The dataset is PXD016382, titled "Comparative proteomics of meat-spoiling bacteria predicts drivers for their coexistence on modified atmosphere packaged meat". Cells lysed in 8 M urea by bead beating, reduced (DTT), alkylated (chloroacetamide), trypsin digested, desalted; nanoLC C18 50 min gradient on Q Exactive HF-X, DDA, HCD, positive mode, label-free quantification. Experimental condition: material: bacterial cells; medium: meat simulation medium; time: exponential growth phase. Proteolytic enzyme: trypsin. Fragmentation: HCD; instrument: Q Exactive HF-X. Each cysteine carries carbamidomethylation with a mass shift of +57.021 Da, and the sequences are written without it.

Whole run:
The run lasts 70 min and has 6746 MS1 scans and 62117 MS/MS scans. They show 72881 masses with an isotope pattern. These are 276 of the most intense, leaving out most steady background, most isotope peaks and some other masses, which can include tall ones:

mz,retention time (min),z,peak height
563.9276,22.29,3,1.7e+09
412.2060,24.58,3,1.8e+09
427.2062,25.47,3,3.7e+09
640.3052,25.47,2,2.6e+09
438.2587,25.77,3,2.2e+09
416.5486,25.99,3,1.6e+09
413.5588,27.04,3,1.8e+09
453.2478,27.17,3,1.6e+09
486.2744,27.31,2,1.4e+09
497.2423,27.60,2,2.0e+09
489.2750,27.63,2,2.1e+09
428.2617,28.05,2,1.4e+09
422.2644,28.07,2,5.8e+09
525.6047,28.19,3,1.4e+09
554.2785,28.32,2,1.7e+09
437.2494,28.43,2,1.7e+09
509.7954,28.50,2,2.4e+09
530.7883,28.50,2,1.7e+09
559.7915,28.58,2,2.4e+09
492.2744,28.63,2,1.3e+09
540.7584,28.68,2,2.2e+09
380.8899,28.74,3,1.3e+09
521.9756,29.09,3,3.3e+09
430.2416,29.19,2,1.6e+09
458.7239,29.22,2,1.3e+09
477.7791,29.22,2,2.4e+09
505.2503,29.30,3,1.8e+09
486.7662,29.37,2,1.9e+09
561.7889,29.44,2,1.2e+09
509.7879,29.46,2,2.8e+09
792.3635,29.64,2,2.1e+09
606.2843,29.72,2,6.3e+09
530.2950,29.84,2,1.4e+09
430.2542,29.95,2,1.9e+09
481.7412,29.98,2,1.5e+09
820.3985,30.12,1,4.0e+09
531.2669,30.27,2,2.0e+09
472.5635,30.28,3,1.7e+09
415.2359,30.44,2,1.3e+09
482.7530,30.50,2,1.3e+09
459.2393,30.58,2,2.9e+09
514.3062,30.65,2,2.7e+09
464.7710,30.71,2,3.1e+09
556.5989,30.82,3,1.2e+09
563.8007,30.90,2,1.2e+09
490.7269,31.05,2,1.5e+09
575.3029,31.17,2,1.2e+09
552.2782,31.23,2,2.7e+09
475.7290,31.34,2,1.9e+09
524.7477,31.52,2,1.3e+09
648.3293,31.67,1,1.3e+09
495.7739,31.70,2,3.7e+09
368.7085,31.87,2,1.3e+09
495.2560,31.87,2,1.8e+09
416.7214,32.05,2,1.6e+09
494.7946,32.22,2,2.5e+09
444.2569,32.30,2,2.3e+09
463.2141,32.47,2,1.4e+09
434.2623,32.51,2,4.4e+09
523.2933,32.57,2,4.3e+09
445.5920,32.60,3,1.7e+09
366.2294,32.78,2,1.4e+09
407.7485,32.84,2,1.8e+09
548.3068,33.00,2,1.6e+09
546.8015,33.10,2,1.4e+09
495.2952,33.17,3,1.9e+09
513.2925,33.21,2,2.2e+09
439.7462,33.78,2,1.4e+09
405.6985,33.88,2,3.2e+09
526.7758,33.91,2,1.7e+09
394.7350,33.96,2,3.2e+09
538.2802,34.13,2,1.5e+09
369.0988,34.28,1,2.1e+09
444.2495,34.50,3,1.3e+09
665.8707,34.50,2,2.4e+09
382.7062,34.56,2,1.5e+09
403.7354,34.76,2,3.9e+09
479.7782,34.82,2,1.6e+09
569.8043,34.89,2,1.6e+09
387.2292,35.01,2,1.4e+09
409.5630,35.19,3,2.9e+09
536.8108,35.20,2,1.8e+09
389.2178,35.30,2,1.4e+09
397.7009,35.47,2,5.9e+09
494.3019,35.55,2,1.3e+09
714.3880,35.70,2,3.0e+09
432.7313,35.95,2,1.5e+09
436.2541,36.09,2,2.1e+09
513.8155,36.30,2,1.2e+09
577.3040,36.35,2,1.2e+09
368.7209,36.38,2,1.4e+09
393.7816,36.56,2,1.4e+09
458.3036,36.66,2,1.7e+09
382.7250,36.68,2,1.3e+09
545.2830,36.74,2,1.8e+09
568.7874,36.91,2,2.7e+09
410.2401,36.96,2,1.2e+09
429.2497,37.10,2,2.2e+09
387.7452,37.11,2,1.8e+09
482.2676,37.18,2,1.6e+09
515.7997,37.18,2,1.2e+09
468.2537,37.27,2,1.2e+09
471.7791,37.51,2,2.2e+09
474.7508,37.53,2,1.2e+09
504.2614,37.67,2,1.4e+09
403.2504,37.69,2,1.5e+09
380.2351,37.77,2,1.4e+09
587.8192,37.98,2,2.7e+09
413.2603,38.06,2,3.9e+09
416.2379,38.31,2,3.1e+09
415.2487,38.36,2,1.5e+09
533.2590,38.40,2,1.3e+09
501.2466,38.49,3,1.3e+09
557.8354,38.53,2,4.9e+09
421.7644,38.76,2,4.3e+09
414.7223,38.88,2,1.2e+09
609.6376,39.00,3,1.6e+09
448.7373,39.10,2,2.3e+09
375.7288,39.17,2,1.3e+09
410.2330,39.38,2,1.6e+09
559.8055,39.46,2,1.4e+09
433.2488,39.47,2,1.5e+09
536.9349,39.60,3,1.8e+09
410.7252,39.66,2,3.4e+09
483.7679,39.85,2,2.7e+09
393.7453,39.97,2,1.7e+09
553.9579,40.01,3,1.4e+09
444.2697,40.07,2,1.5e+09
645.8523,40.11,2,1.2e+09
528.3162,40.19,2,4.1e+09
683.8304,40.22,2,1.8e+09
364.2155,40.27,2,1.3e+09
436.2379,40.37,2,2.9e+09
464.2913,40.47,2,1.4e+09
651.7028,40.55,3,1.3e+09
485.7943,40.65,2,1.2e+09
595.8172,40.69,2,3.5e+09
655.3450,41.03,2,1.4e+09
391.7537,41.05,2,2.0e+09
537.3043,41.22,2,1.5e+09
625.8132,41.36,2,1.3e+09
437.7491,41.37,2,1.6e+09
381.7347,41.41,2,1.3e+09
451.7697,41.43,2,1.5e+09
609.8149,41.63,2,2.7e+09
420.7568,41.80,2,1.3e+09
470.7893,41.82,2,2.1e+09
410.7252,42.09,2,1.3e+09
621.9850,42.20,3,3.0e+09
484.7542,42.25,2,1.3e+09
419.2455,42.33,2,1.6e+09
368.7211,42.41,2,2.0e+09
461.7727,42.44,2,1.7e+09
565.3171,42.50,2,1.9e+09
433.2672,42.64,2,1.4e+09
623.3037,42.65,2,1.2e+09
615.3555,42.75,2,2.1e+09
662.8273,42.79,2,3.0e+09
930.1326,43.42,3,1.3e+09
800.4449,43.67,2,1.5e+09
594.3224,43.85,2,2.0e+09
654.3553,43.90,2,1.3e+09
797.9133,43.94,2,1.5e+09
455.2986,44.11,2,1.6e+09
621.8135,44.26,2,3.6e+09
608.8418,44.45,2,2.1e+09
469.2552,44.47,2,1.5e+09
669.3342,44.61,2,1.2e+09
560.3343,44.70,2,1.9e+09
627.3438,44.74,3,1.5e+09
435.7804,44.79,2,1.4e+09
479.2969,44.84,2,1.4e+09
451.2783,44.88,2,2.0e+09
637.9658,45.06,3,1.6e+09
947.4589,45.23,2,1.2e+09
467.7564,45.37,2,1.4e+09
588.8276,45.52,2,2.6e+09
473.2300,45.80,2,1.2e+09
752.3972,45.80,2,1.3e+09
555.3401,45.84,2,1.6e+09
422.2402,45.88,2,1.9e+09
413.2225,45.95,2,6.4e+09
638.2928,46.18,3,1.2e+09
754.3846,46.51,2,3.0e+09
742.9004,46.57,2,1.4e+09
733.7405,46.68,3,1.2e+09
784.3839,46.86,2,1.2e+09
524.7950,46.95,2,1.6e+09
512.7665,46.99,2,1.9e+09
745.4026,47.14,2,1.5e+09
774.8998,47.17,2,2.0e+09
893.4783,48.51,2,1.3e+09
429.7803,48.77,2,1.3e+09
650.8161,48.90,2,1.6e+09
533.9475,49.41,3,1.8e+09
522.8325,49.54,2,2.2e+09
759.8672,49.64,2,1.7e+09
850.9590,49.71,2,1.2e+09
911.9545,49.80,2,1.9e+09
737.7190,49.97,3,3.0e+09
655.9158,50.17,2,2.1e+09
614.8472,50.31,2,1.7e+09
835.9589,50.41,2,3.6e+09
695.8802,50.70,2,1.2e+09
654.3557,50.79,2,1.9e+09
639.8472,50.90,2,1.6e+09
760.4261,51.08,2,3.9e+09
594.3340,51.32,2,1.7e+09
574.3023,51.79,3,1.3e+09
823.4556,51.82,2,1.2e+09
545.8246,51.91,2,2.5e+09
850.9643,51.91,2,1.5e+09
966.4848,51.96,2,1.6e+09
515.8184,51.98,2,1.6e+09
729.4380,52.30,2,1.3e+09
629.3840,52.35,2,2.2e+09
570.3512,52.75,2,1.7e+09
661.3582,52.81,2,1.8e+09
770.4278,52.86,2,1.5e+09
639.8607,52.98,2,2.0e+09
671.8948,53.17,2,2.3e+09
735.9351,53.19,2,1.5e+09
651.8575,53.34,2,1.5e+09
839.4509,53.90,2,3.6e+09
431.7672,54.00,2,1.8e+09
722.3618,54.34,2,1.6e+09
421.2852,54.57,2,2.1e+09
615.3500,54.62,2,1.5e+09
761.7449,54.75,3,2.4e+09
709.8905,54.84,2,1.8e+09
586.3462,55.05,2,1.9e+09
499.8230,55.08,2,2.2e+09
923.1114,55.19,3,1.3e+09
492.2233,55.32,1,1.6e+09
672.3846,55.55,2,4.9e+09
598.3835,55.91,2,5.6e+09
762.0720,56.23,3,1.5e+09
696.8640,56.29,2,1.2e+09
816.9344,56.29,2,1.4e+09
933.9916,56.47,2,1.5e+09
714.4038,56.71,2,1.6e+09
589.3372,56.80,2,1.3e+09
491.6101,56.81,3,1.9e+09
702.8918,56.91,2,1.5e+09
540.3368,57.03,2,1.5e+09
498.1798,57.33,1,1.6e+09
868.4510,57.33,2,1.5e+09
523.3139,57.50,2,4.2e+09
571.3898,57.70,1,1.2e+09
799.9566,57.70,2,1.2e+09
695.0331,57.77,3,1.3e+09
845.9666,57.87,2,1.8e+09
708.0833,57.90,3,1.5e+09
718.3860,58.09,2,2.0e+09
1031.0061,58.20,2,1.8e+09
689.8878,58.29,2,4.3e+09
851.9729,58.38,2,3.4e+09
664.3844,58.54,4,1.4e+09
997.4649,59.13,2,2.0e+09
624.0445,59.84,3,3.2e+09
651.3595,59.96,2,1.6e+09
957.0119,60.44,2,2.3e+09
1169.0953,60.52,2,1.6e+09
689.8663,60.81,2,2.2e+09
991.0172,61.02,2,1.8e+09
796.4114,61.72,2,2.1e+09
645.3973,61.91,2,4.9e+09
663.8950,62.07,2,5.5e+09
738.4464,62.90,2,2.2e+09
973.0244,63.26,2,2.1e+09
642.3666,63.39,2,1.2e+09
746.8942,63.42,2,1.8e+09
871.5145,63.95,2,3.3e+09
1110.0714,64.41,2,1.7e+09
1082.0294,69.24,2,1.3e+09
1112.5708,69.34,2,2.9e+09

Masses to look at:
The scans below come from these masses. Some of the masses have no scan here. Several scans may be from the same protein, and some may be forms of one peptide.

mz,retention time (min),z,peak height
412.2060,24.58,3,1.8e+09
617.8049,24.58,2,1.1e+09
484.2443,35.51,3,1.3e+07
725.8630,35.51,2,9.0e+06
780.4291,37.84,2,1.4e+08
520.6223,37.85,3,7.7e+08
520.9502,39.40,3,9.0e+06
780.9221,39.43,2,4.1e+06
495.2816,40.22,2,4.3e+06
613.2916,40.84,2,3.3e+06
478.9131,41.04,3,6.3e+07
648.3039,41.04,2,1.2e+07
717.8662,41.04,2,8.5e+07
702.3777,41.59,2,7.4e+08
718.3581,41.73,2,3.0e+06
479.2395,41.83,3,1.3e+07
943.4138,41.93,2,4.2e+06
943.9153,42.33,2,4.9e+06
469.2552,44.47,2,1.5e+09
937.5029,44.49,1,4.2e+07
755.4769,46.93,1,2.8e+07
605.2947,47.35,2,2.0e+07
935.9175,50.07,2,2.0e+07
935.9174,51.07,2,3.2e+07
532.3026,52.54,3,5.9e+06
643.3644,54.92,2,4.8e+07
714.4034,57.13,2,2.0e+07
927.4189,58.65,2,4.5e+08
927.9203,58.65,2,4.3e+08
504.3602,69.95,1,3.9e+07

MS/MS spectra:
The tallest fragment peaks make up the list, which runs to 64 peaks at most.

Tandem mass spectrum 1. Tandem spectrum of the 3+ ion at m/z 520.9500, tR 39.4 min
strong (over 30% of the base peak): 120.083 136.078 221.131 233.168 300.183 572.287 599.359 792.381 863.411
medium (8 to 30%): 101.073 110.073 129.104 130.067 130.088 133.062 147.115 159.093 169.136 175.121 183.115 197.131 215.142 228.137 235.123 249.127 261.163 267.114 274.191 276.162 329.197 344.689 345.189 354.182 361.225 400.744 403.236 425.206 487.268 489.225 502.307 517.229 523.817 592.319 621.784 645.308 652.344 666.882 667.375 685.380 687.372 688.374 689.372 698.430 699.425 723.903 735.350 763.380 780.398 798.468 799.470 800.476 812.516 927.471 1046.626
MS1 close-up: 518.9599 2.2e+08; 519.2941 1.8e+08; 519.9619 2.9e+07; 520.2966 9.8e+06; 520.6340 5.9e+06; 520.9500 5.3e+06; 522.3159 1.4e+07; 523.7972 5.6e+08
Peak labels: [(175.121, "y1 +R"), (274.191, "y2 +V"), (403.236, "y3 +E"), (502.307, "y4 +V"), (599.359, "y5 +P"), (300.183, "y5++"), (698.430, "y6 +V"), (572.287, "b6"), (735.350, "b7 +Y"), (863.411, "b8 +Q"), (120.083, "b2-NH3++"), (101.073, "immonium Q"), (136.078, "immonium Y")]
Potential peptides:
  RVGGSN[Deamidated]YQVPVEVR: fairly high

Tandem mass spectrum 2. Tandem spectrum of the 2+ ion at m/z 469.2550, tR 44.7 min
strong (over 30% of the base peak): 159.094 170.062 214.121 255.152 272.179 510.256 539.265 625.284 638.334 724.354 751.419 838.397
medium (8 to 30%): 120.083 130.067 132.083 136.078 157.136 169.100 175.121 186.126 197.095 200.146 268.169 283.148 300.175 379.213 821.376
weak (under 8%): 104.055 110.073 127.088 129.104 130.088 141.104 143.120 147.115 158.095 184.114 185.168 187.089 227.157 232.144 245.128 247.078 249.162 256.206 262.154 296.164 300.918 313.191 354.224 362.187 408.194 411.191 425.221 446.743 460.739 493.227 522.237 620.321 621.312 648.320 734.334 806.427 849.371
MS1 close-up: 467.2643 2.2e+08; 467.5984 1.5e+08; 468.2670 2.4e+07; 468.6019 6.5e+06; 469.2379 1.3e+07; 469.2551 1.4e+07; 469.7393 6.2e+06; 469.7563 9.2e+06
Peak labels: [(175.121, "y1 +R"), (262.154, "y2 +S"), (425.221, "y3 +Y"), (539.265, "y4 +N"), (638.334, "y5 +V"), (751.419, "y6 +L"), (300.175, "b2 +WL"), (158.095, "y1-NH3"), (245.128, "y2-NH3"), (408.194, "y3-NH3"), (522.237, "y4-NH3"), (620.321, "y5-H2O"), (621.312, "y5-NH3"), (272.179, "a2"), (460.739, "precursor-NH3++"), (136.078, "immonium Y"), (159.094, "immonium W")]
Potential peptides:
  WLVNYSR: high
Probable co-eluting peptide: VNVDMFGR (2+), giving b2 214.121, y2 232.144, b3 313.191, y3 379.213, y4 510.256, y5 625.284, y6 724.354, y7 838.397

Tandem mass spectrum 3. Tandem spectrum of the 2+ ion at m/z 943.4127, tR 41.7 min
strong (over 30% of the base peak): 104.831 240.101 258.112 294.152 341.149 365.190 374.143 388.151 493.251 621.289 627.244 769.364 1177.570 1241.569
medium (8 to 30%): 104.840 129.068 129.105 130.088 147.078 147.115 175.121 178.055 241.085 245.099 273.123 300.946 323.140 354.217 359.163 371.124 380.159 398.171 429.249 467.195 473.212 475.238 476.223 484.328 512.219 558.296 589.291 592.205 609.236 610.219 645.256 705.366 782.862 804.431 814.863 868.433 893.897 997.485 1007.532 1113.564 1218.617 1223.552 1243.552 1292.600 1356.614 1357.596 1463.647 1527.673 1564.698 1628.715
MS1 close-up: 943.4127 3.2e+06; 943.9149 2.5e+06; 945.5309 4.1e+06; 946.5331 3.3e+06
Peak labels: [(147.115, "y1 +K"), (294.152, "y2 +M[Oxidation]"), (365.190, "y3 +A"), (493.251, "y4 +Q"), (769.364, "y6 +FE"), (868.433, "y7 +V"), (997.485, "y8 +E"), (1241.569, "y10 +PM[Oxidation]"), (621.289, "y10++"), (1527.673, "y13 +GND"), (1628.715, "y14 +T"), (814.863, "y14++"), (258.112, "b2 +EQ"), (359.163, "b3 +T"), (645.256, "b6 +GND"), (129.105, "y1-H2O"), (130.088, "y1-NH3"), (429.249, "y4-CH4SO"), (475.238, "y4-H2O"), (476.223, "y4-NH3"), (558.296, "y5-CH4SO"), (705.366, "y6-CH4SO"), (804.431, "y7-CH4SO"), (1177.570, "y10-CH4SO"), (1223.552, "y10-H2O"), (589.291, "y10-CH4SO++"), (1292.600, "y11-CH4SO"), (782.862, "y14-CH4SO++"), (240.101, "b2-H2O"), (241.085, "b2-NH3"), (341.149, "b3-H2O"), (398.171, "b4-H2O"), (512.219, "b5-H2O"), (627.244, "b6-H2O"), (245.099, "int(PM[Oxidation])"), (273.123, "int(TGN)"), (374.143, "int(PM[Oxidation]E)"), (388.151, "int(TGND)"), (473.212, "int(PM[Oxidation]EV)")]
Potential peptides:
  EQTGNDPM[Oxidation]EVFEQAM[Oxidation]K: high

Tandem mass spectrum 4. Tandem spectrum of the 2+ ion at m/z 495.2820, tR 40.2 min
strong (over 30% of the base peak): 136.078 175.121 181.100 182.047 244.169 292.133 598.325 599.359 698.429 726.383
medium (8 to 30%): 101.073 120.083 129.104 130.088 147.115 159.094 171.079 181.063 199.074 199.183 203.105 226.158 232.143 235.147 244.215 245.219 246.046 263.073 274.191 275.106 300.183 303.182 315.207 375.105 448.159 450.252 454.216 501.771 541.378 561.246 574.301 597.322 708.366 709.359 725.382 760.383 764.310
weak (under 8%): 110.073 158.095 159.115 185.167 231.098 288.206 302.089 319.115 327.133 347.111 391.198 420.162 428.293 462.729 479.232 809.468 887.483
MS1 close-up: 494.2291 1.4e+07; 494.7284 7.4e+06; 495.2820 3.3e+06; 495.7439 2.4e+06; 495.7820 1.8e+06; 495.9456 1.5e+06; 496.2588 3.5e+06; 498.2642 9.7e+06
Against scan 1, the neutral mass is about 571.28 Da lighter. The peaks in common include that scan's y1, y2, y5, y5++ and y6. Moved by the same mass: scan 1's b8 to 292.133 (b2 here).
Peak labels: [(175.121, "y1 +R"), (274.191, "y2 +V"), (599.359, "y5 +PVE"), (300.183, "y5++"), (698.429, "y6 +V"), (292.133, "b2 +YQ"), (158.095, "y1-NH3"), (809.468, "y7-NH3"), (275.106, "b2-NH3"), (101.073, "immonium Q"), (136.078, "immonium Y")]
Potential peptides:
  YQVPVEVR: fairly high

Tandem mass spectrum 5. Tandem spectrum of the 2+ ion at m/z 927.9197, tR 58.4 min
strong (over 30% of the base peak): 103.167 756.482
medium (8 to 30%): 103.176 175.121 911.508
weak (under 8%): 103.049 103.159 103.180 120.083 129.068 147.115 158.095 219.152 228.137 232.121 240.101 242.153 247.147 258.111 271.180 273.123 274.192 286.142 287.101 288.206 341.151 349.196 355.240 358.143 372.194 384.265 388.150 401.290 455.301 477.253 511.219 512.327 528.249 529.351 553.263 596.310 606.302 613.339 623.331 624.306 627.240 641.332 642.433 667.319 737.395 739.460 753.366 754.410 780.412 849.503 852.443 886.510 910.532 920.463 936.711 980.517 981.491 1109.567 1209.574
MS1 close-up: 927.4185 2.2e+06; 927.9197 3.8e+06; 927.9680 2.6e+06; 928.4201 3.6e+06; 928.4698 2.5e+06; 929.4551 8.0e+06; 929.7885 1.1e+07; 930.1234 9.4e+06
Peak labels: [(147.115, "y1 +K"), (349.196, "y3 +AM"), (477.253, "y4 +Q"), (606.302, "y5 +E"), (753.366, "y6 +F"), (852.443, "y7 +V"), (981.491, "y8 +E"), (1209.574, "y10 +PM"), (258.111, "b2 +EQ"), (240.101, "b2-H2O"), (341.151, "b3-H2O"), (627.240, "b6-H2O"), (120.083, "immonium F")]
Potential peptides:
  EQTGNDPMEVFEQAMK selected as M+1: fairly high

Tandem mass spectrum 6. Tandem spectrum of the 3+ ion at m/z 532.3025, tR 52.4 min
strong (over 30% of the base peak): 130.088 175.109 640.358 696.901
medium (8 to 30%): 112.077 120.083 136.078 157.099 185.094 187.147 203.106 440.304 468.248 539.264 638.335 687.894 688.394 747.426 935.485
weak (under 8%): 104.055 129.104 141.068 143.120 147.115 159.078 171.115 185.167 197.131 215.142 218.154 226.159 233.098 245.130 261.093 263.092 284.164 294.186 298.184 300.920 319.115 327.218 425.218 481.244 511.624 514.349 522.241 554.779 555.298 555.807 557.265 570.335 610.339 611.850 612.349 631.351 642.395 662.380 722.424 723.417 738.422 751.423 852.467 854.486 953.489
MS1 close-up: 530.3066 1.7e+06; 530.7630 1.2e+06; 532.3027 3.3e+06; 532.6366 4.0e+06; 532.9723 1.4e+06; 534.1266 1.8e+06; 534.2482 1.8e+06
Against scan 2, this peptide measures about 657.39 Da heavier. The peaks in common include scan 2's y3, y4, y5 and y6.
Peak labels: [(425.218, "y3 +YSR"), (539.264, "y4 +N"), (638.335, "y5 +V"), (751.423, "y6 +L"), (953.489, "y7 +W[Oxidation]"), (555.298, "y8++ +R"), (611.850, "y9++ +L"), (640.358, "y10++ +G"), (696.901, "y11++ +L"), (747.426, "y12++ +T"), (203.106, "b2 +TT"), (642.395, "b6"), (245.130, "y2-NH3"), (522.241, "y4-NH3"), (935.485, "y7-H2O"), (468.248, "y7-H2O++"), (631.351, "y10-H2O++"), (687.894, "y11-H2O++"), (688.394, "y11-NH3++"), (738.422, "y12-H2O++"), (185.094, "b2-H2O"), (298.184, "b3-H2O"), (175.109, "a2"), (143.120, "int(LG-CO)"), (171.115, "int(LG)"), (187.147, "int(TL-CO)"), (197.131, "int(TL-H2O)"), (215.142, "int(TL)"), (327.218, "int(GLR)"), (440.304, "int(LGLR)"), (136.078, "immonium Y"), (612.349, "y9++ isotope")]
Potential peptides:
  TTLGLRW[Oxidation]LVNYSR: fairly high

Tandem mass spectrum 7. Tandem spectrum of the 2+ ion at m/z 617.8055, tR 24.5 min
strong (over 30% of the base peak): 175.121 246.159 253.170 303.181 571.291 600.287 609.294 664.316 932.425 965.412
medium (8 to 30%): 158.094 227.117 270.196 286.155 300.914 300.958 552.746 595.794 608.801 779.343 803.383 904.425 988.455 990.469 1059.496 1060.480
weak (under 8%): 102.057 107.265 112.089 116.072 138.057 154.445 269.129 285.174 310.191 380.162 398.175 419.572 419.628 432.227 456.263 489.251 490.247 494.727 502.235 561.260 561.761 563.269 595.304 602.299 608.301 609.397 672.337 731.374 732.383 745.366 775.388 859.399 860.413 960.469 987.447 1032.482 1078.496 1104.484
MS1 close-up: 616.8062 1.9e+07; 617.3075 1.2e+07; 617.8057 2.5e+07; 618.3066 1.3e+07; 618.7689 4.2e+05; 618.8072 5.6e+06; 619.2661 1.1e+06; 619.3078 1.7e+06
Peak labels: [(175.121, "y1 +R"), (303.181, "y2 +Q"), (432.227, "y3 +E"), (563.269, "y4 +M"), (664.316, "y5 +T"), (779.343, "y6 +D"), (965.412, "y8 +GE"), (561.260, "y9++ +R"), (270.196, "b2 +LR"), (456.263, "b4 +GE"), (571.291, "b5 +D"), (672.337, "b6 +T"), (803.383, "b7 +M"), (932.425, "b8 +E"), (1060.480, "b9 +Q"), (158.094, "y1-NH3"), (286.155, "y2-NH3"), (1104.484, "y9-NH3"), (552.746, "y9-NH3++"), (253.170, "b2-NH3"), (310.191, "b3-NH3"), (775.388, "a7"), (904.425, "a8"), (608.801, "precursor-H2O++"), (609.294, "precursor-NH3++"), (102.057, "immonium E"), (112.089, "immonium R-NH3"), (561.761, "y9++ isotope")]
Potential peptides:
  LRGEDTMEQR: high

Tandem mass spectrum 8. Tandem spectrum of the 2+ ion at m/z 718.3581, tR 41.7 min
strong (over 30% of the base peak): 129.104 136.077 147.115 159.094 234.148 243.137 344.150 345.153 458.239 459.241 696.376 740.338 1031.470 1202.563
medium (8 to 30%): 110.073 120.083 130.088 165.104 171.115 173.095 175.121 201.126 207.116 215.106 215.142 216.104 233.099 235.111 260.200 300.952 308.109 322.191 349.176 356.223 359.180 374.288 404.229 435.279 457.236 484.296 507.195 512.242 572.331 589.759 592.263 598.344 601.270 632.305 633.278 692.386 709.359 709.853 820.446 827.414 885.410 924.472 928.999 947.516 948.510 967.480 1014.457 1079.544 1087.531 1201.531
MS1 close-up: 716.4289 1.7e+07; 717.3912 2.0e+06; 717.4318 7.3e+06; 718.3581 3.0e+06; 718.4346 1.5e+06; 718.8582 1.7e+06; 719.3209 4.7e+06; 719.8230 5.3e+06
Peak labels: [(147.115, "y1 +K"), (234.148, "y2 +S"), (349.176, "y3 +N[Deamidated]"), (512.242, "y4 +Y"), (740.338, "y6 +PM"), (484.296, "b4"), (696.376, "b6 +PD"), (924.472, "b8 +PM"), (1087.531, "b9 +Y"), (1202.563, "b10 +N[Deamidated]"), (129.104, "y1-H2O"), (130.088, "y1-NH3"), (507.195, "int(DPMY)"), (136.077, "immonium Y")]
Potential peptides:
  RDVLPDPMYN[Deamidated]SK: high

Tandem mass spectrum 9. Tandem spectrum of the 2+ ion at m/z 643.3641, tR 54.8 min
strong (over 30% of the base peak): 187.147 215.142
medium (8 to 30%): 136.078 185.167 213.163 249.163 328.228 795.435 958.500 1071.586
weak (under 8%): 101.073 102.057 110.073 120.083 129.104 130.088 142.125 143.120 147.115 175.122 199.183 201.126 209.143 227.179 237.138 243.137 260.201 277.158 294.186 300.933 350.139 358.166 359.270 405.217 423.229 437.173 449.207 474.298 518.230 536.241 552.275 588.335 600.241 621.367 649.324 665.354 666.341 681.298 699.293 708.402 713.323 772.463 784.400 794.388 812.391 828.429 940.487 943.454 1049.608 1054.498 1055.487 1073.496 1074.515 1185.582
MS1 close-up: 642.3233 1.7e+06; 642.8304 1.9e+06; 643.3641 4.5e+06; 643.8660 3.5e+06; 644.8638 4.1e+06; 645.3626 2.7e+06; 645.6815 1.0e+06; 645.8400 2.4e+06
Peak labels: [(147.115, "y1 +K"), (260.201, "y2 +I"), (359.270, "y3 +V"), (474.298, "y4 +D"), (621.367, "y5 +F"), (708.402, "y6 +S"), (795.435, "y7 +S"), (958.500, "y8 +Y"), (1071.586, "y9 +L"), (215.142, "b2 +TI"), (328.228, "b3 +L"), (665.354, "b6 +YSS"), (129.104, "y1-H2O"), (130.088, "y1-NH3"), (940.487, "y8-H2O"), (187.147, "a2"), (185.167, "int(VI-CO)"), (199.183, "int(IL-CO)"), (213.163, "int(VI)"), (227.179, "int(IL)"), (249.163, "int(LY-CO)"), (277.158, "int(LY)"), (350.139, "int(SFD)"), (437.173, "int(SSFD)"), (449.207, "int(SFDV)"), (120.083, "immonium F"), (136.078, "immonium Y")]
Potential peptides:
  TILYSSFDVIK: high

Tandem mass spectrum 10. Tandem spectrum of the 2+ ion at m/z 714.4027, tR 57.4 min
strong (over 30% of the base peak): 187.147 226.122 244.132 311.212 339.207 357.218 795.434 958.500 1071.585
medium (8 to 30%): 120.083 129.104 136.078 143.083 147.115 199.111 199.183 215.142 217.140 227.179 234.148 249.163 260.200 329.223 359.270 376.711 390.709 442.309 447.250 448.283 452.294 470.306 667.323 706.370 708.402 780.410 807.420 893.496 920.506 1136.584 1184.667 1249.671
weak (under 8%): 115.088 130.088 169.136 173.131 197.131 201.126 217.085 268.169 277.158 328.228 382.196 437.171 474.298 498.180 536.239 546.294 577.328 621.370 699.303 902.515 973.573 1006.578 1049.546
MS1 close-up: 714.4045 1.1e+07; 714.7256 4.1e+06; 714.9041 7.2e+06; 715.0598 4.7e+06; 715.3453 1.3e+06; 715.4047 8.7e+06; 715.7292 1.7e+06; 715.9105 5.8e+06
Relative to scan 9, the neutral mass is about 142.08 Da heavier. The peaks in common include scan 9's y2, y3, y4, y5, y6, y7, y8 and y9. Shifted by that mass: that scan's b2 to 357.218 (b4 here), b3 to 470.306 (b5 here).
Peak labels: [(147.115, "y1 +K"), (260.200, "y2 +I"), (359.270, "y3 +V"), (474.298, "y4 +D"), (621.370, "y5 +F"), (708.402, "y6 +S"), (795.434, "y7 +S"), (958.500, "y8 +Y"), (1071.585, "y9 +L"), (1184.667, "y10 +I"), (143.083, "b2 +AA"), (244.132, "b3 +T"), (357.218, "b4 +I"), (470.306, "b5 +L"), (129.104, "y1-H2O"), (130.088, "y1-NH3"), (226.122, "b3-H2O"), (339.207, "b4-H2O"), (452.294, "b5-H2O"), (115.088, "a2"), (329.223, "a4"), (442.309, "a5"), (187.147, "int(TI-CO)"), (197.131, "int(TI-H2O)"), (199.183, "int(IL-CO)"), (215.142, "int(TI)"), (227.179, "int(IL)"), (249.163, "int(LY-CO)"), (277.158, "int(LY)"), (328.228, "int(TIL)"), (437.171, "int(SSFD)"), (120.083, "immonium F"), (136.078, "immonium Y")]
Potential peptides:
  AATILYSSFDVIK: high

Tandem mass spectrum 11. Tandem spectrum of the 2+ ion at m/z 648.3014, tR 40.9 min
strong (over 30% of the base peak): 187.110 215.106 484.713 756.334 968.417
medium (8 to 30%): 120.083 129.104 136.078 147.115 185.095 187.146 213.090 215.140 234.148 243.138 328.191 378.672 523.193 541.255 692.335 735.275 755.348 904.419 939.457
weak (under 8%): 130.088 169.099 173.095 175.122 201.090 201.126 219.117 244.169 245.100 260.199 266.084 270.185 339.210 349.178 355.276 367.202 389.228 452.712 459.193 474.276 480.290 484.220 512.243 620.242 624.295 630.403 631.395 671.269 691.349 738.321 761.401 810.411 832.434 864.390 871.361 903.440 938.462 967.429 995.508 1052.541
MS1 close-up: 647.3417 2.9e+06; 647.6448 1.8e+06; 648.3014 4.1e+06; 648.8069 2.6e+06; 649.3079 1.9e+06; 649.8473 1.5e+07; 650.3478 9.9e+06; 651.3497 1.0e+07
Relative to scan 8, the neutral mass is about 140.11 Da lighter. Shared peaks include that scan's y1, y2, y3 and y4.
Peak labels: [(147.115, "y1 +K"), (234.148, "y2 +S"), (349.178, "y3 +N[Deamidated]"), (512.243, "y4 +Y"), (756.334, "y6 +PM[Oxidation]"), (378.672, "y6++"), (871.361, "y7 +D"), (968.417, "y8 +P"), (484.713, "y8++"), (541.255, "y9++ +L"), (215.106, "b2 +DV"), (328.191, "b3 +L"), (129.104, "y1-H2O"), (130.088, "y1-NH3"), (692.335, "y6-CH4SO"), (738.321, "y6-H2O"), (904.419, "y8-CH4SO"), (452.712, "y8-CH4SO++"), (187.110, "a2"), (185.095, "int(PD-CO)"), (213.090, "int(PD)"), (245.100, "int(PM[Oxidation])"), (523.193, "int(DPM[Oxidation]Y)"), (735.275, "int(PDPM[Oxidation]YN[Deamidated])"), (136.078, "immonium Y")]
Potential peptides:
  DVLPDPM[Oxidation]YN[Deamidated]SK: high

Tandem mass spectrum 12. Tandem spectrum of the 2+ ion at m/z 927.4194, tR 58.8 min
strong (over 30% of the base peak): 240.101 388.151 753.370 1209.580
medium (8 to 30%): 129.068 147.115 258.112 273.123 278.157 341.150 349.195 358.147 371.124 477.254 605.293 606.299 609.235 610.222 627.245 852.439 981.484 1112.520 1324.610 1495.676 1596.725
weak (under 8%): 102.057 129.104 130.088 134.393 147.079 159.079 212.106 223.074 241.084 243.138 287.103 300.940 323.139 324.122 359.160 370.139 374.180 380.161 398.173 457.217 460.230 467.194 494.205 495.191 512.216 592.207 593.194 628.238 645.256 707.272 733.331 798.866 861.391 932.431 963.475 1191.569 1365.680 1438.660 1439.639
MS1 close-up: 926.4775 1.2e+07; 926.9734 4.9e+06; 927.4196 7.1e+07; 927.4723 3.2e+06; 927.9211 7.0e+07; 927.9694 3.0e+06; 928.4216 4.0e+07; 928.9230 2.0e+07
Against scan 3, this peptide measures about 31.99 Da lighter. Recurring here: scan 3's b2, b3, b6 and y1. Moved by the same mass, divided by the ion's charge: scan 3's y10 to 1209.580, y10++ to 605.293, y13 to 1495.676, y14 to 1596.725, y14++ to 798.866.
Peak labels: [(147.115, "y1 +K"), (278.157, "y2 +M"), (349.195, "y3 +A"), (477.254, "y4 +Q"), (606.299, "y5 +E"), (753.370, "y6 +F"), (852.439, "y7 +V"), (981.484, "y8 +E"), (1112.520, "y9 +M"), (1209.580, "y10 +P"), (605.293, "y10++"), (1324.610, "y11 +D"), (1438.660, "y12 +N"), (1495.676, "y13 +G"), (1596.725, "y14 +T"), (798.866, "y14++"), (258.112, "b2 +EQ"), (359.160, "b3 +T"), (645.256, "b6 +GND"), (129.104, "y1-H2O"), (130.088, "y1-NH3"), (460.230, "y4-NH3"), (963.475, "y8-H2O"), (1191.569, "y10-H2O"), (240.101, "b2-H2O"), (241.084, "b2-NH3"), (341.150, "b3-H2O"), (398.173, "b4-H2O"), (512.216, "b5-H2O"), (627.245, "b6-H2O"), (102.057, "a1"), (159.079, "int(TG)"), (273.123, "int(TGN)"), (287.103, "int(GND)"), (358.147, "int(PME)"), (388.151, "int(TGND)"), (457.217, "int(PMEV)"), (733.331, "int(PMEVFE)")]
Potential peptides:
  EQTGNDPMEVFEQAMK: high

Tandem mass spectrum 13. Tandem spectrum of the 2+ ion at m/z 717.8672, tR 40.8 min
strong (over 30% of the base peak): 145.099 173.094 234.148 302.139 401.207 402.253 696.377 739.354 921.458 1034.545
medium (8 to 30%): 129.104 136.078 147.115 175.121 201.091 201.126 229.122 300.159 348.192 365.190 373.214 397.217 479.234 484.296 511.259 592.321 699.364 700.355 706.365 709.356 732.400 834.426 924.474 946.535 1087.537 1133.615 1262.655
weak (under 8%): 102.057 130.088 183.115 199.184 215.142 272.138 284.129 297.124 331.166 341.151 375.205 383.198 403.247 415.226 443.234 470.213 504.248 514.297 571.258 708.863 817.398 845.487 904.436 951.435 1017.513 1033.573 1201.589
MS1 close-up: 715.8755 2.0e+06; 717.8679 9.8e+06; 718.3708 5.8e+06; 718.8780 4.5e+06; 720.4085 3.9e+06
Compared with scan 8, this peptide measures about 0.98 Da lighter. Recurring here: that scan's b4, b6, b8, b9, y1 and y2. Shifted by that mass: scan 8's b10 to 1201.589, y3 to 348.192, y4 to 511.259, y6 to 739.354.
Peak labels: [(147.115, "y1 +K"), (234.148, "y2 +S"), (348.192, "y3 +N"), (511.259, "y4 +Y"), (739.354, "y6 +PM"), (951.435, "y8 +PD"), (272.138, "b2 +RD"), (484.296, "b4 +VL"), (696.377, "b6 +PD"), (397.217, "b7++ +P"), (924.474, "b8 +M"), (1087.537, "b9 +Y"), (1201.589, "b10 +N"), (129.104, "y1-H2O"), (130.088, "y1-NH3"), (331.166, "y3-NH3"), (708.863, "precursor-H2O++"), (709.356, "precursor-NH3++"), (136.078, "immonium Y")]
Potential peptides:
  RDVLPDPMYNSK: high
Probable co-eluting peptide: TAEVLSQNINMSK (2+), giving b2 173.094, b3 302.139, y3 365.190, b4 401.207, y4 479.234, b5 514.297, y5 592.321, y6 706.365, y7 834.426, y8 921.458, y9 1034.545, y10 1133.615, y11 1262.655

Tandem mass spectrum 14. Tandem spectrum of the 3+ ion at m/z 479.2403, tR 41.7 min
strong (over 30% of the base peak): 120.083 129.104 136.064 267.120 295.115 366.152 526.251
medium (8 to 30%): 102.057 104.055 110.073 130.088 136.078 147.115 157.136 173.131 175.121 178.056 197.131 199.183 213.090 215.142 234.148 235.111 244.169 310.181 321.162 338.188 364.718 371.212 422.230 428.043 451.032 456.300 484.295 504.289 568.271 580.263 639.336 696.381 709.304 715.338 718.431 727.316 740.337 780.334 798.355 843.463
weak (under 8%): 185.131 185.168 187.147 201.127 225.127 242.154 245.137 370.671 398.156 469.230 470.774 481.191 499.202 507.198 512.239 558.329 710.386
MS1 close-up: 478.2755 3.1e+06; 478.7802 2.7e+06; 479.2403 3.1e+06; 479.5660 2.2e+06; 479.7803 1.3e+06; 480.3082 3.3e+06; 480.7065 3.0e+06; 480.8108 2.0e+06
The same neutral mass as scan 8, at another charge and at about the same time. Recurring here: that scan's b4, b6, y1, y2, y4 and y6.
Peak labels: [(147.115, "y1 +K"), (234.148, "y2 +S"), (512.239, "y4 +YN[Deamidated]"), (740.337, "y6 +PM"), (370.671, "y6++"), (371.212, "b3 +RDV"), (484.295, "b4 +L"), (696.381, "b6 +PD"), (129.104, "y1-H2O"), (130.088, "y1-NH3"), (456.300, "a4"), (104.055, "immonium M"), (136.078, "immonium Y")]
Potential peptides:
  RDVLPDPMYN[Deamidated]SK: medium

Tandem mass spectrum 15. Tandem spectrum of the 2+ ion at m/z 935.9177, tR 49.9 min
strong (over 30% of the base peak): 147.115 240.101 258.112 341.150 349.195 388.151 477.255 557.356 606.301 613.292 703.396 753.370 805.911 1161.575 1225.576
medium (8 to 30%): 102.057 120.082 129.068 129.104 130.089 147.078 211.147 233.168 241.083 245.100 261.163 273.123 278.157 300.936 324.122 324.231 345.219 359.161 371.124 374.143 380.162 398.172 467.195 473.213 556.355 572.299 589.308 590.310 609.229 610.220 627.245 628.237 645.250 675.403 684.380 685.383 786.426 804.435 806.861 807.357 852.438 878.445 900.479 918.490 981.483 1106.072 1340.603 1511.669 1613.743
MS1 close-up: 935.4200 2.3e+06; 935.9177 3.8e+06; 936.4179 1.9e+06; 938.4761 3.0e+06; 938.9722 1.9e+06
Peak labels: [(147.115, "y1 +K"), (278.157, "y2 +M"), (349.195, "y3 +A"), (477.255, "y4 +Q"), (606.301, "y5 +E"), (753.370, "y6 +F"), (852.438, "y7 +V"), (981.483, "y8 +E"), (1225.576, "y10 +PM[Oxidation]"), (613.292, "y10++"), (1340.603, "y11 +D"), (1511.669, "y13 +GN"), (806.861, "y14++ +T"), (258.112, "b2 +EQ"), (359.161, "b3 +T"), (645.250, "b6 +GND"), (129.104, "y1-H2O"), (130.089, "y1-NH3"), (1161.575, "y10-CH4SO"), (240.101, "b2-H2O"), (241.083, "b2-NH3"), (341.150, "b3-H2O"), (398.172, "b4-H2O"), (627.245, "b6-H2O"), (102.057, "a1"), (245.100, "int(PM[Oxidation])"), (273.123, "int(TGN)"), (374.143, "int(PM[Oxidation]E)"), (388.151, "int(TGND)"), (473.213, "int(PM[Oxidation]EV)"), (120.082, "immonium F"), (807.357, "y14++ isotope")]
Potential peptides:
  EQTGNDPM[Oxidation]EVFEQAMK selected as M+1: fairly high

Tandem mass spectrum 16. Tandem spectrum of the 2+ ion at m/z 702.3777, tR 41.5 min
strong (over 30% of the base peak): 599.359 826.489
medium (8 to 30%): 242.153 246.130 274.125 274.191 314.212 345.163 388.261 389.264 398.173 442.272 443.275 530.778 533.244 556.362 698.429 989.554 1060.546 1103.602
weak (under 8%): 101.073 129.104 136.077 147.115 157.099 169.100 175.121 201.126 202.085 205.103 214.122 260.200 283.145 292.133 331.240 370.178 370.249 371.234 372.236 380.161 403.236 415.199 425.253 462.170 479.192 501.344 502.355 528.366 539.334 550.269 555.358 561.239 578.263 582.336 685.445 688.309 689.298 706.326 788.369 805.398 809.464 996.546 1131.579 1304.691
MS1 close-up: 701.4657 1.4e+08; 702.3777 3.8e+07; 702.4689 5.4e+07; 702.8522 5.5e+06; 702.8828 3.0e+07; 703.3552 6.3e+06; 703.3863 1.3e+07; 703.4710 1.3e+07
Relative to scan 4, the neutral mass is about 414.19 Da heavier. The peaks in common include scan 4's y1, y2, y5 and y6. Moved by the same mass: that scan's b2 to 706.326 (b7 here).
Peak labels: [(175.121, "y1 +R"), (274.191, "y2 +V"), (403.236, "y3 +E"), (599.359, "y5 +PV"), (698.429, "y6 +V"), (826.489, "y7 +Q"), (989.554, "y8 +Y"), (1103.602, "y9 +N"), (157.099, "b2 +VG"), (214.122, "b3 +G"), (415.199, "b5 +SN"), (578.263, "b6 +Y"), (706.326, "b7 +Q"), (805.398, "b8 +V"), (582.336, "y5-NH3"), (809.464, "y7-NH3"), (283.145, "b4-H2O"), (398.173, "b5-NH3"), (561.239, "b6-NH3"), (688.309, "b7-H2O"), (689.298, "b7-NH3"), (788.369, "b8-NH3"), (129.104, "a2"), (550.269, "a6"), (202.085, "int(SN)"), (292.133, "int(YQ)"), (101.073, "immonium Q"), (136.077, "immonium Y")]
Potential peptides:
  VGGSNYQVPVEVR: high

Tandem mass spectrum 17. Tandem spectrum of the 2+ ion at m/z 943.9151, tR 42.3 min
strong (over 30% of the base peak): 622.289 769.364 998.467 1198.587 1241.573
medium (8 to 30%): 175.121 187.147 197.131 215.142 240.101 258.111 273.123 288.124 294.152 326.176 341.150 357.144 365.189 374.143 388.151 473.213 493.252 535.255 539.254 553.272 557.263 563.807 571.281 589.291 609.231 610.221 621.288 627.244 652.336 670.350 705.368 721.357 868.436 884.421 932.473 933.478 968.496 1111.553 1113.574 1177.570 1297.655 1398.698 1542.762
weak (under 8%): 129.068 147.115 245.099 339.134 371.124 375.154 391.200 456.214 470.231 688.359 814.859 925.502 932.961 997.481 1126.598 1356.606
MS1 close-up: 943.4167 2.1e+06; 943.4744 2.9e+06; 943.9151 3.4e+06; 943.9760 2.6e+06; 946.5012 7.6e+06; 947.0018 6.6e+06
Peak labels: [(147.115, "y1 +K"), (294.152, "y2 +M[Oxidation]"), (365.189, "y3 +A"), (493.252, "y4 +Q"), (622.289, "y5 +E"), (769.364, "y6 +F"), (868.436, "y7 +V"), (997.481, "y8 +E"), (1241.573, "y10 +PM[Oxidation]"), (621.288, "y10++"), (1356.606, "y11 +D"), (814.859, "y14++ +TGN"), (705.368, "y6-CH4SO"), (933.478, "y8-CH4SO"), (1177.570, "y10-CH4SO"), (273.123, "int(TGN)"), (288.124, "int(ETG)"), (374.143, "int(PM[Oxidation]E)"), (388.151, "int(TGND)"), (473.213, "int(PM[Oxidation]EV)")]
Potential peptides:
  EETGNDPM[Oxidation]EVFEQAM[Oxidation]K: fairly high
Probable co-eluting peptide: ITEGSTVSINYVSGSSER (2+), giving y1 175.121, b2 215.142, y3 391.200, y5 535.255, b6 589.291, b7 688.359, y7 721.357, y8 884.421, y9 998.467, y10 1111.553, y11 1198.587, y12 1297.655, y13 1398.698, y15 1542.762

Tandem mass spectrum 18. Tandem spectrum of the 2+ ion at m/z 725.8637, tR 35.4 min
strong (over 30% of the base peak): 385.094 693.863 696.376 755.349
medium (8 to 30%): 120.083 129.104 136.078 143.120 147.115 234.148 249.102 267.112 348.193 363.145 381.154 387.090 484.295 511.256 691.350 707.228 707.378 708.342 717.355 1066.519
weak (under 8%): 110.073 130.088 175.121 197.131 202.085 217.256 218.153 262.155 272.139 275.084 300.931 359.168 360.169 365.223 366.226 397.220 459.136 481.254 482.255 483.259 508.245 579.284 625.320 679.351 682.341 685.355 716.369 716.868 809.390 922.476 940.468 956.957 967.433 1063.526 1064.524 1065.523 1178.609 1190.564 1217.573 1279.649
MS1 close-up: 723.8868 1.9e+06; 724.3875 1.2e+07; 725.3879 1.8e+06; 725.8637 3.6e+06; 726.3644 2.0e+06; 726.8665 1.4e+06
Against scan 13, this peptide measures about 15.99 Da heavier. The peaks in common include that scan's b2, b4, b6, b7++, y1, y2, y3 and y4. Shifted by that mass: scan 13's b8 to 940.468, b10 to 1217.573, y6 to 755.349, y8 to 967.433.
Peak labels: [(147.115, "y1 +K"), (234.148, "y2 +S"), (348.193, "y3 +N"), (511.256, "y4 +Y"), (755.349, "y6 +PM[Oxidation]"), (967.433, "y8 +PD"), (272.139, "b2 +RD"), (484.295, "b4 +VL"), (696.376, "b6 +PD"), (397.220, "b7++ +P"), (940.468, "b8 +M[Oxidation]"), (1217.573, "b10 +YN"), (129.104, "y1-H2O"), (130.088, "y1-NH3"), (691.350, "y6-CH4SO"), (679.351, "b6-NH3"), (693.863, "precursor-CH4SO++"), (717.355, "precursor-NH3++"), (136.078, "immonium Y")]
Potential peptides:
  RDVLPDPM[Oxidation]YNSK: high

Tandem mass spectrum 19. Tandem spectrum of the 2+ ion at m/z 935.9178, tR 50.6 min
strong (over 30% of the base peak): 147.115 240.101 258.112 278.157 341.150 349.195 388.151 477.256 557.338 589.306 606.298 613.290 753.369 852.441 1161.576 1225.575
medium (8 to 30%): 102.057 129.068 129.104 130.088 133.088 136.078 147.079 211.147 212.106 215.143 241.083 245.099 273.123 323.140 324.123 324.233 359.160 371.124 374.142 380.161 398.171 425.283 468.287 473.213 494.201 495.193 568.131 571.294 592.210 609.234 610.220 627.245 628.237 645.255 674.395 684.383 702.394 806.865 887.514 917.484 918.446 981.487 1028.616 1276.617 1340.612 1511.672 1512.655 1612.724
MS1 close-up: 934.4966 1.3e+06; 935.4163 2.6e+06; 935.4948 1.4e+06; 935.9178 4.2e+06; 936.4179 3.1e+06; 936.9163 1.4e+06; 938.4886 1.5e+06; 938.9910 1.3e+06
Peak labels: [(147.115, "y1 +K"), (278.157, "y2 +M"), (349.195, "y3 +A"), (477.256, "y4 +Q"), (606.298, "y5 +E"), (753.369, "y6 +F"), (852.441, "y7 +V"), (981.487, "y8 +E"), (1225.575, "y10 +PM[Oxidation]"), (613.290, "y10++"), (1340.612, "y11 +D"), (1511.672, "y13 +GN"), (1612.724, "y14 +T"), (806.865, "y14++"), (258.112, "b2 +EQ"), (359.160, "b3 +T"), (645.255, "b6 +GND"), (129.104, "y1-H2O"), (130.088, "y1-NH3"), (1161.576, "y10-CH4SO"), (240.101, "b2-H2O"), (241.083, "b2-NH3"), (341.150, "b3-H2O"), (398.171, "b4-H2O"), (627.245, "b6-H2O"), (102.057, "a1"), (245.099, "int(PM[Oxidation])"), (273.123, "int(TGN)"), (374.142, "int(PM[Oxidation]E)"), (388.151, "int(TGND)"), (473.213, "int(PM[Oxidation]EV)")]
Potential peptides:
  EQTGNDPM[Oxidation]EVFEQAMK selected as M+1: fairly high

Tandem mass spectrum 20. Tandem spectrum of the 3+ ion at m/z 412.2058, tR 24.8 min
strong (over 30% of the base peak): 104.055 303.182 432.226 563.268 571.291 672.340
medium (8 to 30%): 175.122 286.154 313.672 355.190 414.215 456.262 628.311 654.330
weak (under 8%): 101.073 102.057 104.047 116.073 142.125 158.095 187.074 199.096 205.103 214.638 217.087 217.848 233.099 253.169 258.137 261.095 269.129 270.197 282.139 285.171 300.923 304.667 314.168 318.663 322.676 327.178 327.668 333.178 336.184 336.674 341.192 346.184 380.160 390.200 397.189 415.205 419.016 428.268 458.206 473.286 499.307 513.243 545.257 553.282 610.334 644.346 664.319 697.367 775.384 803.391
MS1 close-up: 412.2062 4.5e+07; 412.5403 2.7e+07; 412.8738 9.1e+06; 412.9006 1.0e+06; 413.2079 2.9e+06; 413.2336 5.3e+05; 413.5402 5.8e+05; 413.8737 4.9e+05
The same neutral mass as scan 7, at another charge and at about the same time. The peaks in common include that scan's b5, b6, b7, y1, y2, y3, y4 and y5.
Peak labels: [(175.122, "y1 +R"), (303.182, "y2 +Q"), (432.226, "y3 +E"), (563.268, "y4 +M"), (282.139, "y4++"), (664.319, "y5 +T"), (270.197, "b2 +LR"), (456.262, "b4 +GE"), (571.291, "b5 +D"), (672.340, "b6 +T"), (336.674, "b6++"), (803.391, "b7 +M"), (158.095, "y1-NH3"), (285.171, "y2-H2O"), (286.154, "y2-NH3"), (414.215, "y3-H2O"), (545.257, "y4-H2O"), (253.169, "b2-NH3"), (553.282, "b5-H2O"), (654.330, "b6-H2O"), (327.668, "b6-H2O++"), (458.206, "b8-NH3++"), (428.268, "a4"), (644.346, "a6"), (775.384, "a7"), (187.074, "int(GE)"), (205.103, "int(TM-CO)"), (217.087, "int(DT)"), (233.099, "int(TM)"), (261.095, "int(ME)"), (101.073, "immonium Q"), (102.057, "immonium E"), (104.055, "immonium M")]
Potential peptides:
  LRGEDTMEQR: high

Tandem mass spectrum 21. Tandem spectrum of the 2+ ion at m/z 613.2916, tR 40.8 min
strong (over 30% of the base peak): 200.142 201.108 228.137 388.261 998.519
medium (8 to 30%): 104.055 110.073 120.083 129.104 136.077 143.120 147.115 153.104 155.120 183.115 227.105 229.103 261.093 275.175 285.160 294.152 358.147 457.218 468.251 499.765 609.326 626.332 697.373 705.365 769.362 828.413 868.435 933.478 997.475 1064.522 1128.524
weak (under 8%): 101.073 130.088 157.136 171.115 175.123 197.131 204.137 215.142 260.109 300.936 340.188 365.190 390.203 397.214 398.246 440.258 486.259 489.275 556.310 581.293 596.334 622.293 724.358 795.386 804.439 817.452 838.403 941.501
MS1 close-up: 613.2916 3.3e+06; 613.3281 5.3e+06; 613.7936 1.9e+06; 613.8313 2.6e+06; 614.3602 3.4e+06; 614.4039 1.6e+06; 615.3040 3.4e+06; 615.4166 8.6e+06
Against scan 3, the neutral mass is about 660.24 Da lighter. Shared peaks include that scan's y1, y2, y3, y6, y7 and y8.
Peak labels: [(147.115, "y1 +K"), (294.152, "y2 +M[Oxidation]"), (365.190, "y3 +A"), (622.293, "y5 +EQ"), (769.362, "y6 +F"), (868.435, "y7 +V"), (997.475, "y8 +E"), (1128.524, "y9 +M"), (229.103, "b2 +PM"), (358.147, "b3 +E"), (457.218, "b4 +V"), (129.104, "y1-H2O"), (130.088, "y1-NH3"), (705.365, "y6-CH4SO"), (804.439, "y7-CH4SO"), (933.478, "y8-CH4SO"), (1064.522, "y9-CH4SO"), (201.108, "a2"), (581.293, "precursor-CH4SO++"), (101.073, "immonium Q"), (104.055, "immonium M"), (120.083, "immonium F")]
Potential peptides:
  PMEVFEQAM[Oxidation]K: high

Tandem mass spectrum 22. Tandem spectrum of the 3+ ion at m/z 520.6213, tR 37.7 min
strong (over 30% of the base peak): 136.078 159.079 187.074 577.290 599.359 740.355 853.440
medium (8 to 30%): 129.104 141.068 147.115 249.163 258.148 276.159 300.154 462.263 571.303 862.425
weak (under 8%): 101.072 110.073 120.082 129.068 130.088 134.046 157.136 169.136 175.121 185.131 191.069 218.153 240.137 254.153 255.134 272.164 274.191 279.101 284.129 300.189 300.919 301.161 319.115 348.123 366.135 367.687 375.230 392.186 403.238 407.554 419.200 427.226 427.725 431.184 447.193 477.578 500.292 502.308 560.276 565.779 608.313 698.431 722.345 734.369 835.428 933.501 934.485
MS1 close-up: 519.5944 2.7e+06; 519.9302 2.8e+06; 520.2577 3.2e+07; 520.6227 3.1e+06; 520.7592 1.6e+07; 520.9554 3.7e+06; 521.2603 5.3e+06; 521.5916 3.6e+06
Relative to scan 1, this peptide measures about 0.99 Da lighter. Recurring here: that scan's y1, y2, y3, y4, y5 and y6. Shifted by that mass: that scan's b6 to 571.303, b7 to 734.369, b8 to 862.425.
Peak labels: [(175.121, "y1 +R"), (274.191, "y2 +V"), (403.238, "y3 +E"), (502.308, "y4 +V"), (599.359, "y5 +P"), (698.431, "y6 +V"), (571.303, "b6"), (734.369, "b7 +Y"), (367.687, "b7++"), (862.425, "b8 +Q"), (120.082, "b2-NH3++"), (101.072, "immonium Q"), (136.078, "immonium Y")]
Potential peptides:
  RVGGSNYQVPVEVR: high
Probable co-eluting peptide: DALYDSVEK (2+), giving y1 147.115, b2 187.074, y2 276.159, y3 375.230, y4 462.263, y5 577.290, y6 740.355, y7 853.440

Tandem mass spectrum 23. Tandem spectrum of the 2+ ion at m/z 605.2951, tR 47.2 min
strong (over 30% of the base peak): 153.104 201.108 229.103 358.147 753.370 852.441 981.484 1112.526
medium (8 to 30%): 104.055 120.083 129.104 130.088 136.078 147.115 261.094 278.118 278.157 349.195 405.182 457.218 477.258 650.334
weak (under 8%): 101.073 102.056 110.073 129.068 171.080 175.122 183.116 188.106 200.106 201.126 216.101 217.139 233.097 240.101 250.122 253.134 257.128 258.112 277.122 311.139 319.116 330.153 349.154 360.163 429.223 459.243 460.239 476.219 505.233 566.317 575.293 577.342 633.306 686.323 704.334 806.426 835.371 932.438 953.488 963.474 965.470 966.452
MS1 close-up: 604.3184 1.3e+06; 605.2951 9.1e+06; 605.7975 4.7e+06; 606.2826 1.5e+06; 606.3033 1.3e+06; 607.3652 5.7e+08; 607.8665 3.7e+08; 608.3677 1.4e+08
Against scan 21, this peptide measures about 15.99 Da lighter. Recurring here: that scan's b2, b3, b4 and y1. Shifted by that mass: scan 21's y2 to 278.157, y3 to 349.195, y6 to 753.370, y7 to 852.441, y8 to 981.484.
Peak labels: [(147.115, "y1 +K"), (278.157, "y2 +M"), (349.195, "y3 +A"), (477.258, "y4 +Q"), (753.370, "y6 +FE"), (852.441, "y7 +V"), (981.484, "y8 +E"), (1112.526, "y9 +M"), (229.103, "b2 +PM"), (358.147, "b3 +E"), (457.218, "b4 +V"), (932.438, "b8"), (129.104, "y1-H2O"), (130.088, "y1-NH3"), (459.243, "y4-H2O"), (963.474, "y8-H2O"), (201.108, "a2"), (330.153, "a3"), (429.223, "a4"), (200.106, "int(QA)"), (233.097, "int(ME-CO)"), (240.101, "int(EQ-H2O)"), (258.112, "int(EQ)"), (261.094, "int(ME)"), (277.122, "int(FE)"), (360.163, "int(MEV)"), (405.182, "int(FEQ)"), (476.219, "int(FEQA)"), (505.233, "int(EVFE)"), (101.073, "immonium Q"), (102.056, "immonium E"), (104.055, "immonium M"), (120.083, "immonium F")]
Potential peptides:
  PMEVFEQAMK: high

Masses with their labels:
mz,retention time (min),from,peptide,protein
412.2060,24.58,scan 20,LRGEDTMEQR,rpsG
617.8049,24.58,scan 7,LRGEDTMEQR,rpsG
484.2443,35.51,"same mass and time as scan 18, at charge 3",RDVLPDPM[Oxidation]YNSK,rpsG
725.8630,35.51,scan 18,RDVLPDPM[Oxidation]YNSK,rpsG
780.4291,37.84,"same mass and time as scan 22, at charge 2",RVGGSNYQVPVEVR,rpsG
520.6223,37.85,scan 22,RVGGSNYQVPVEVR,rpsG
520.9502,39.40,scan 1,RVGGSN[Deamidated]YQVPVEVR,rpsG
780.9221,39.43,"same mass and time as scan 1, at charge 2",RVGGSN[Deamidated]YQVPVEVR,rpsG
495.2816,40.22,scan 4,YQVPVEVR,rpsG
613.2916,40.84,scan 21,PMEVFEQAM[Oxidation]K,rpsG
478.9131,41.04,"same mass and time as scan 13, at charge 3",RDVLPDPMYNSK,rpsG
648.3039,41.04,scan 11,DVLPDPM[Oxidation]YN[Deamidated]SK,rpsG
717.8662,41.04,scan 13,RDVLPDPMYNSK,rpsG
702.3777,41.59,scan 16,VGGSNYQVPVEVR,rpsG
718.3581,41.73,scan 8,RDVLPDPMYN[Deamidated]SK,rpsG
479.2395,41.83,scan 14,RDVLPDPMYN[Deamidated]SK (uncertain),"rpsG, if the peptide is right"
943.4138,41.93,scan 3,EQTGNDPM[Oxidation]EVFEQAM[Oxidation]K,rpsG
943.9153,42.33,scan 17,EETGNDPM[Oxidation]EVFEQAM[Oxidation]K,rpsG (or a close relative)
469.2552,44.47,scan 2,WLVNYSR,rpsG
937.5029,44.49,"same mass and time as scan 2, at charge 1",WLVNYSR,rpsG
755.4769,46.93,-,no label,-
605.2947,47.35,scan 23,PMEVFEQAMK,rpsG
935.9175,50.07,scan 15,EQTGNDPM[Oxidation]EVFEQAMK selected as M+1,rpsG
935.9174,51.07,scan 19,EQTGNDPM[Oxidation]EVFEQAMK selected as M+1,rpsG
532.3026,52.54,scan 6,TTLGLRW[Oxidation]LVNYSR,rpsG
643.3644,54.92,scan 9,TILYSSFDVIK,rpsG
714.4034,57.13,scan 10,AATILYSSFDVIK,rpsG
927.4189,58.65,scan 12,EQTGNDPMEVFEQAMK,rpsG
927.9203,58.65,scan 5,EQTGNDPMEVFEQAMK selected as M+1,rpsG
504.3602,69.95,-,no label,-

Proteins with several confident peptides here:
- Scans 1, 2, 3, 4, 5, 6, 7, 8, 9, 10, 11, 12, 13, 15, 16, 17, 18, 19, 20, 21, 22 and 23: 13 peptides of Small ribosomal subunit protein uS7 (rpsG, A0A2R7ZTN1). These scans cover residues 10-21, 39-67, 79-92 and 97-119 of its 156 residues. 1 of the peptides could also come from a close relative. Scan 14 may belong here too.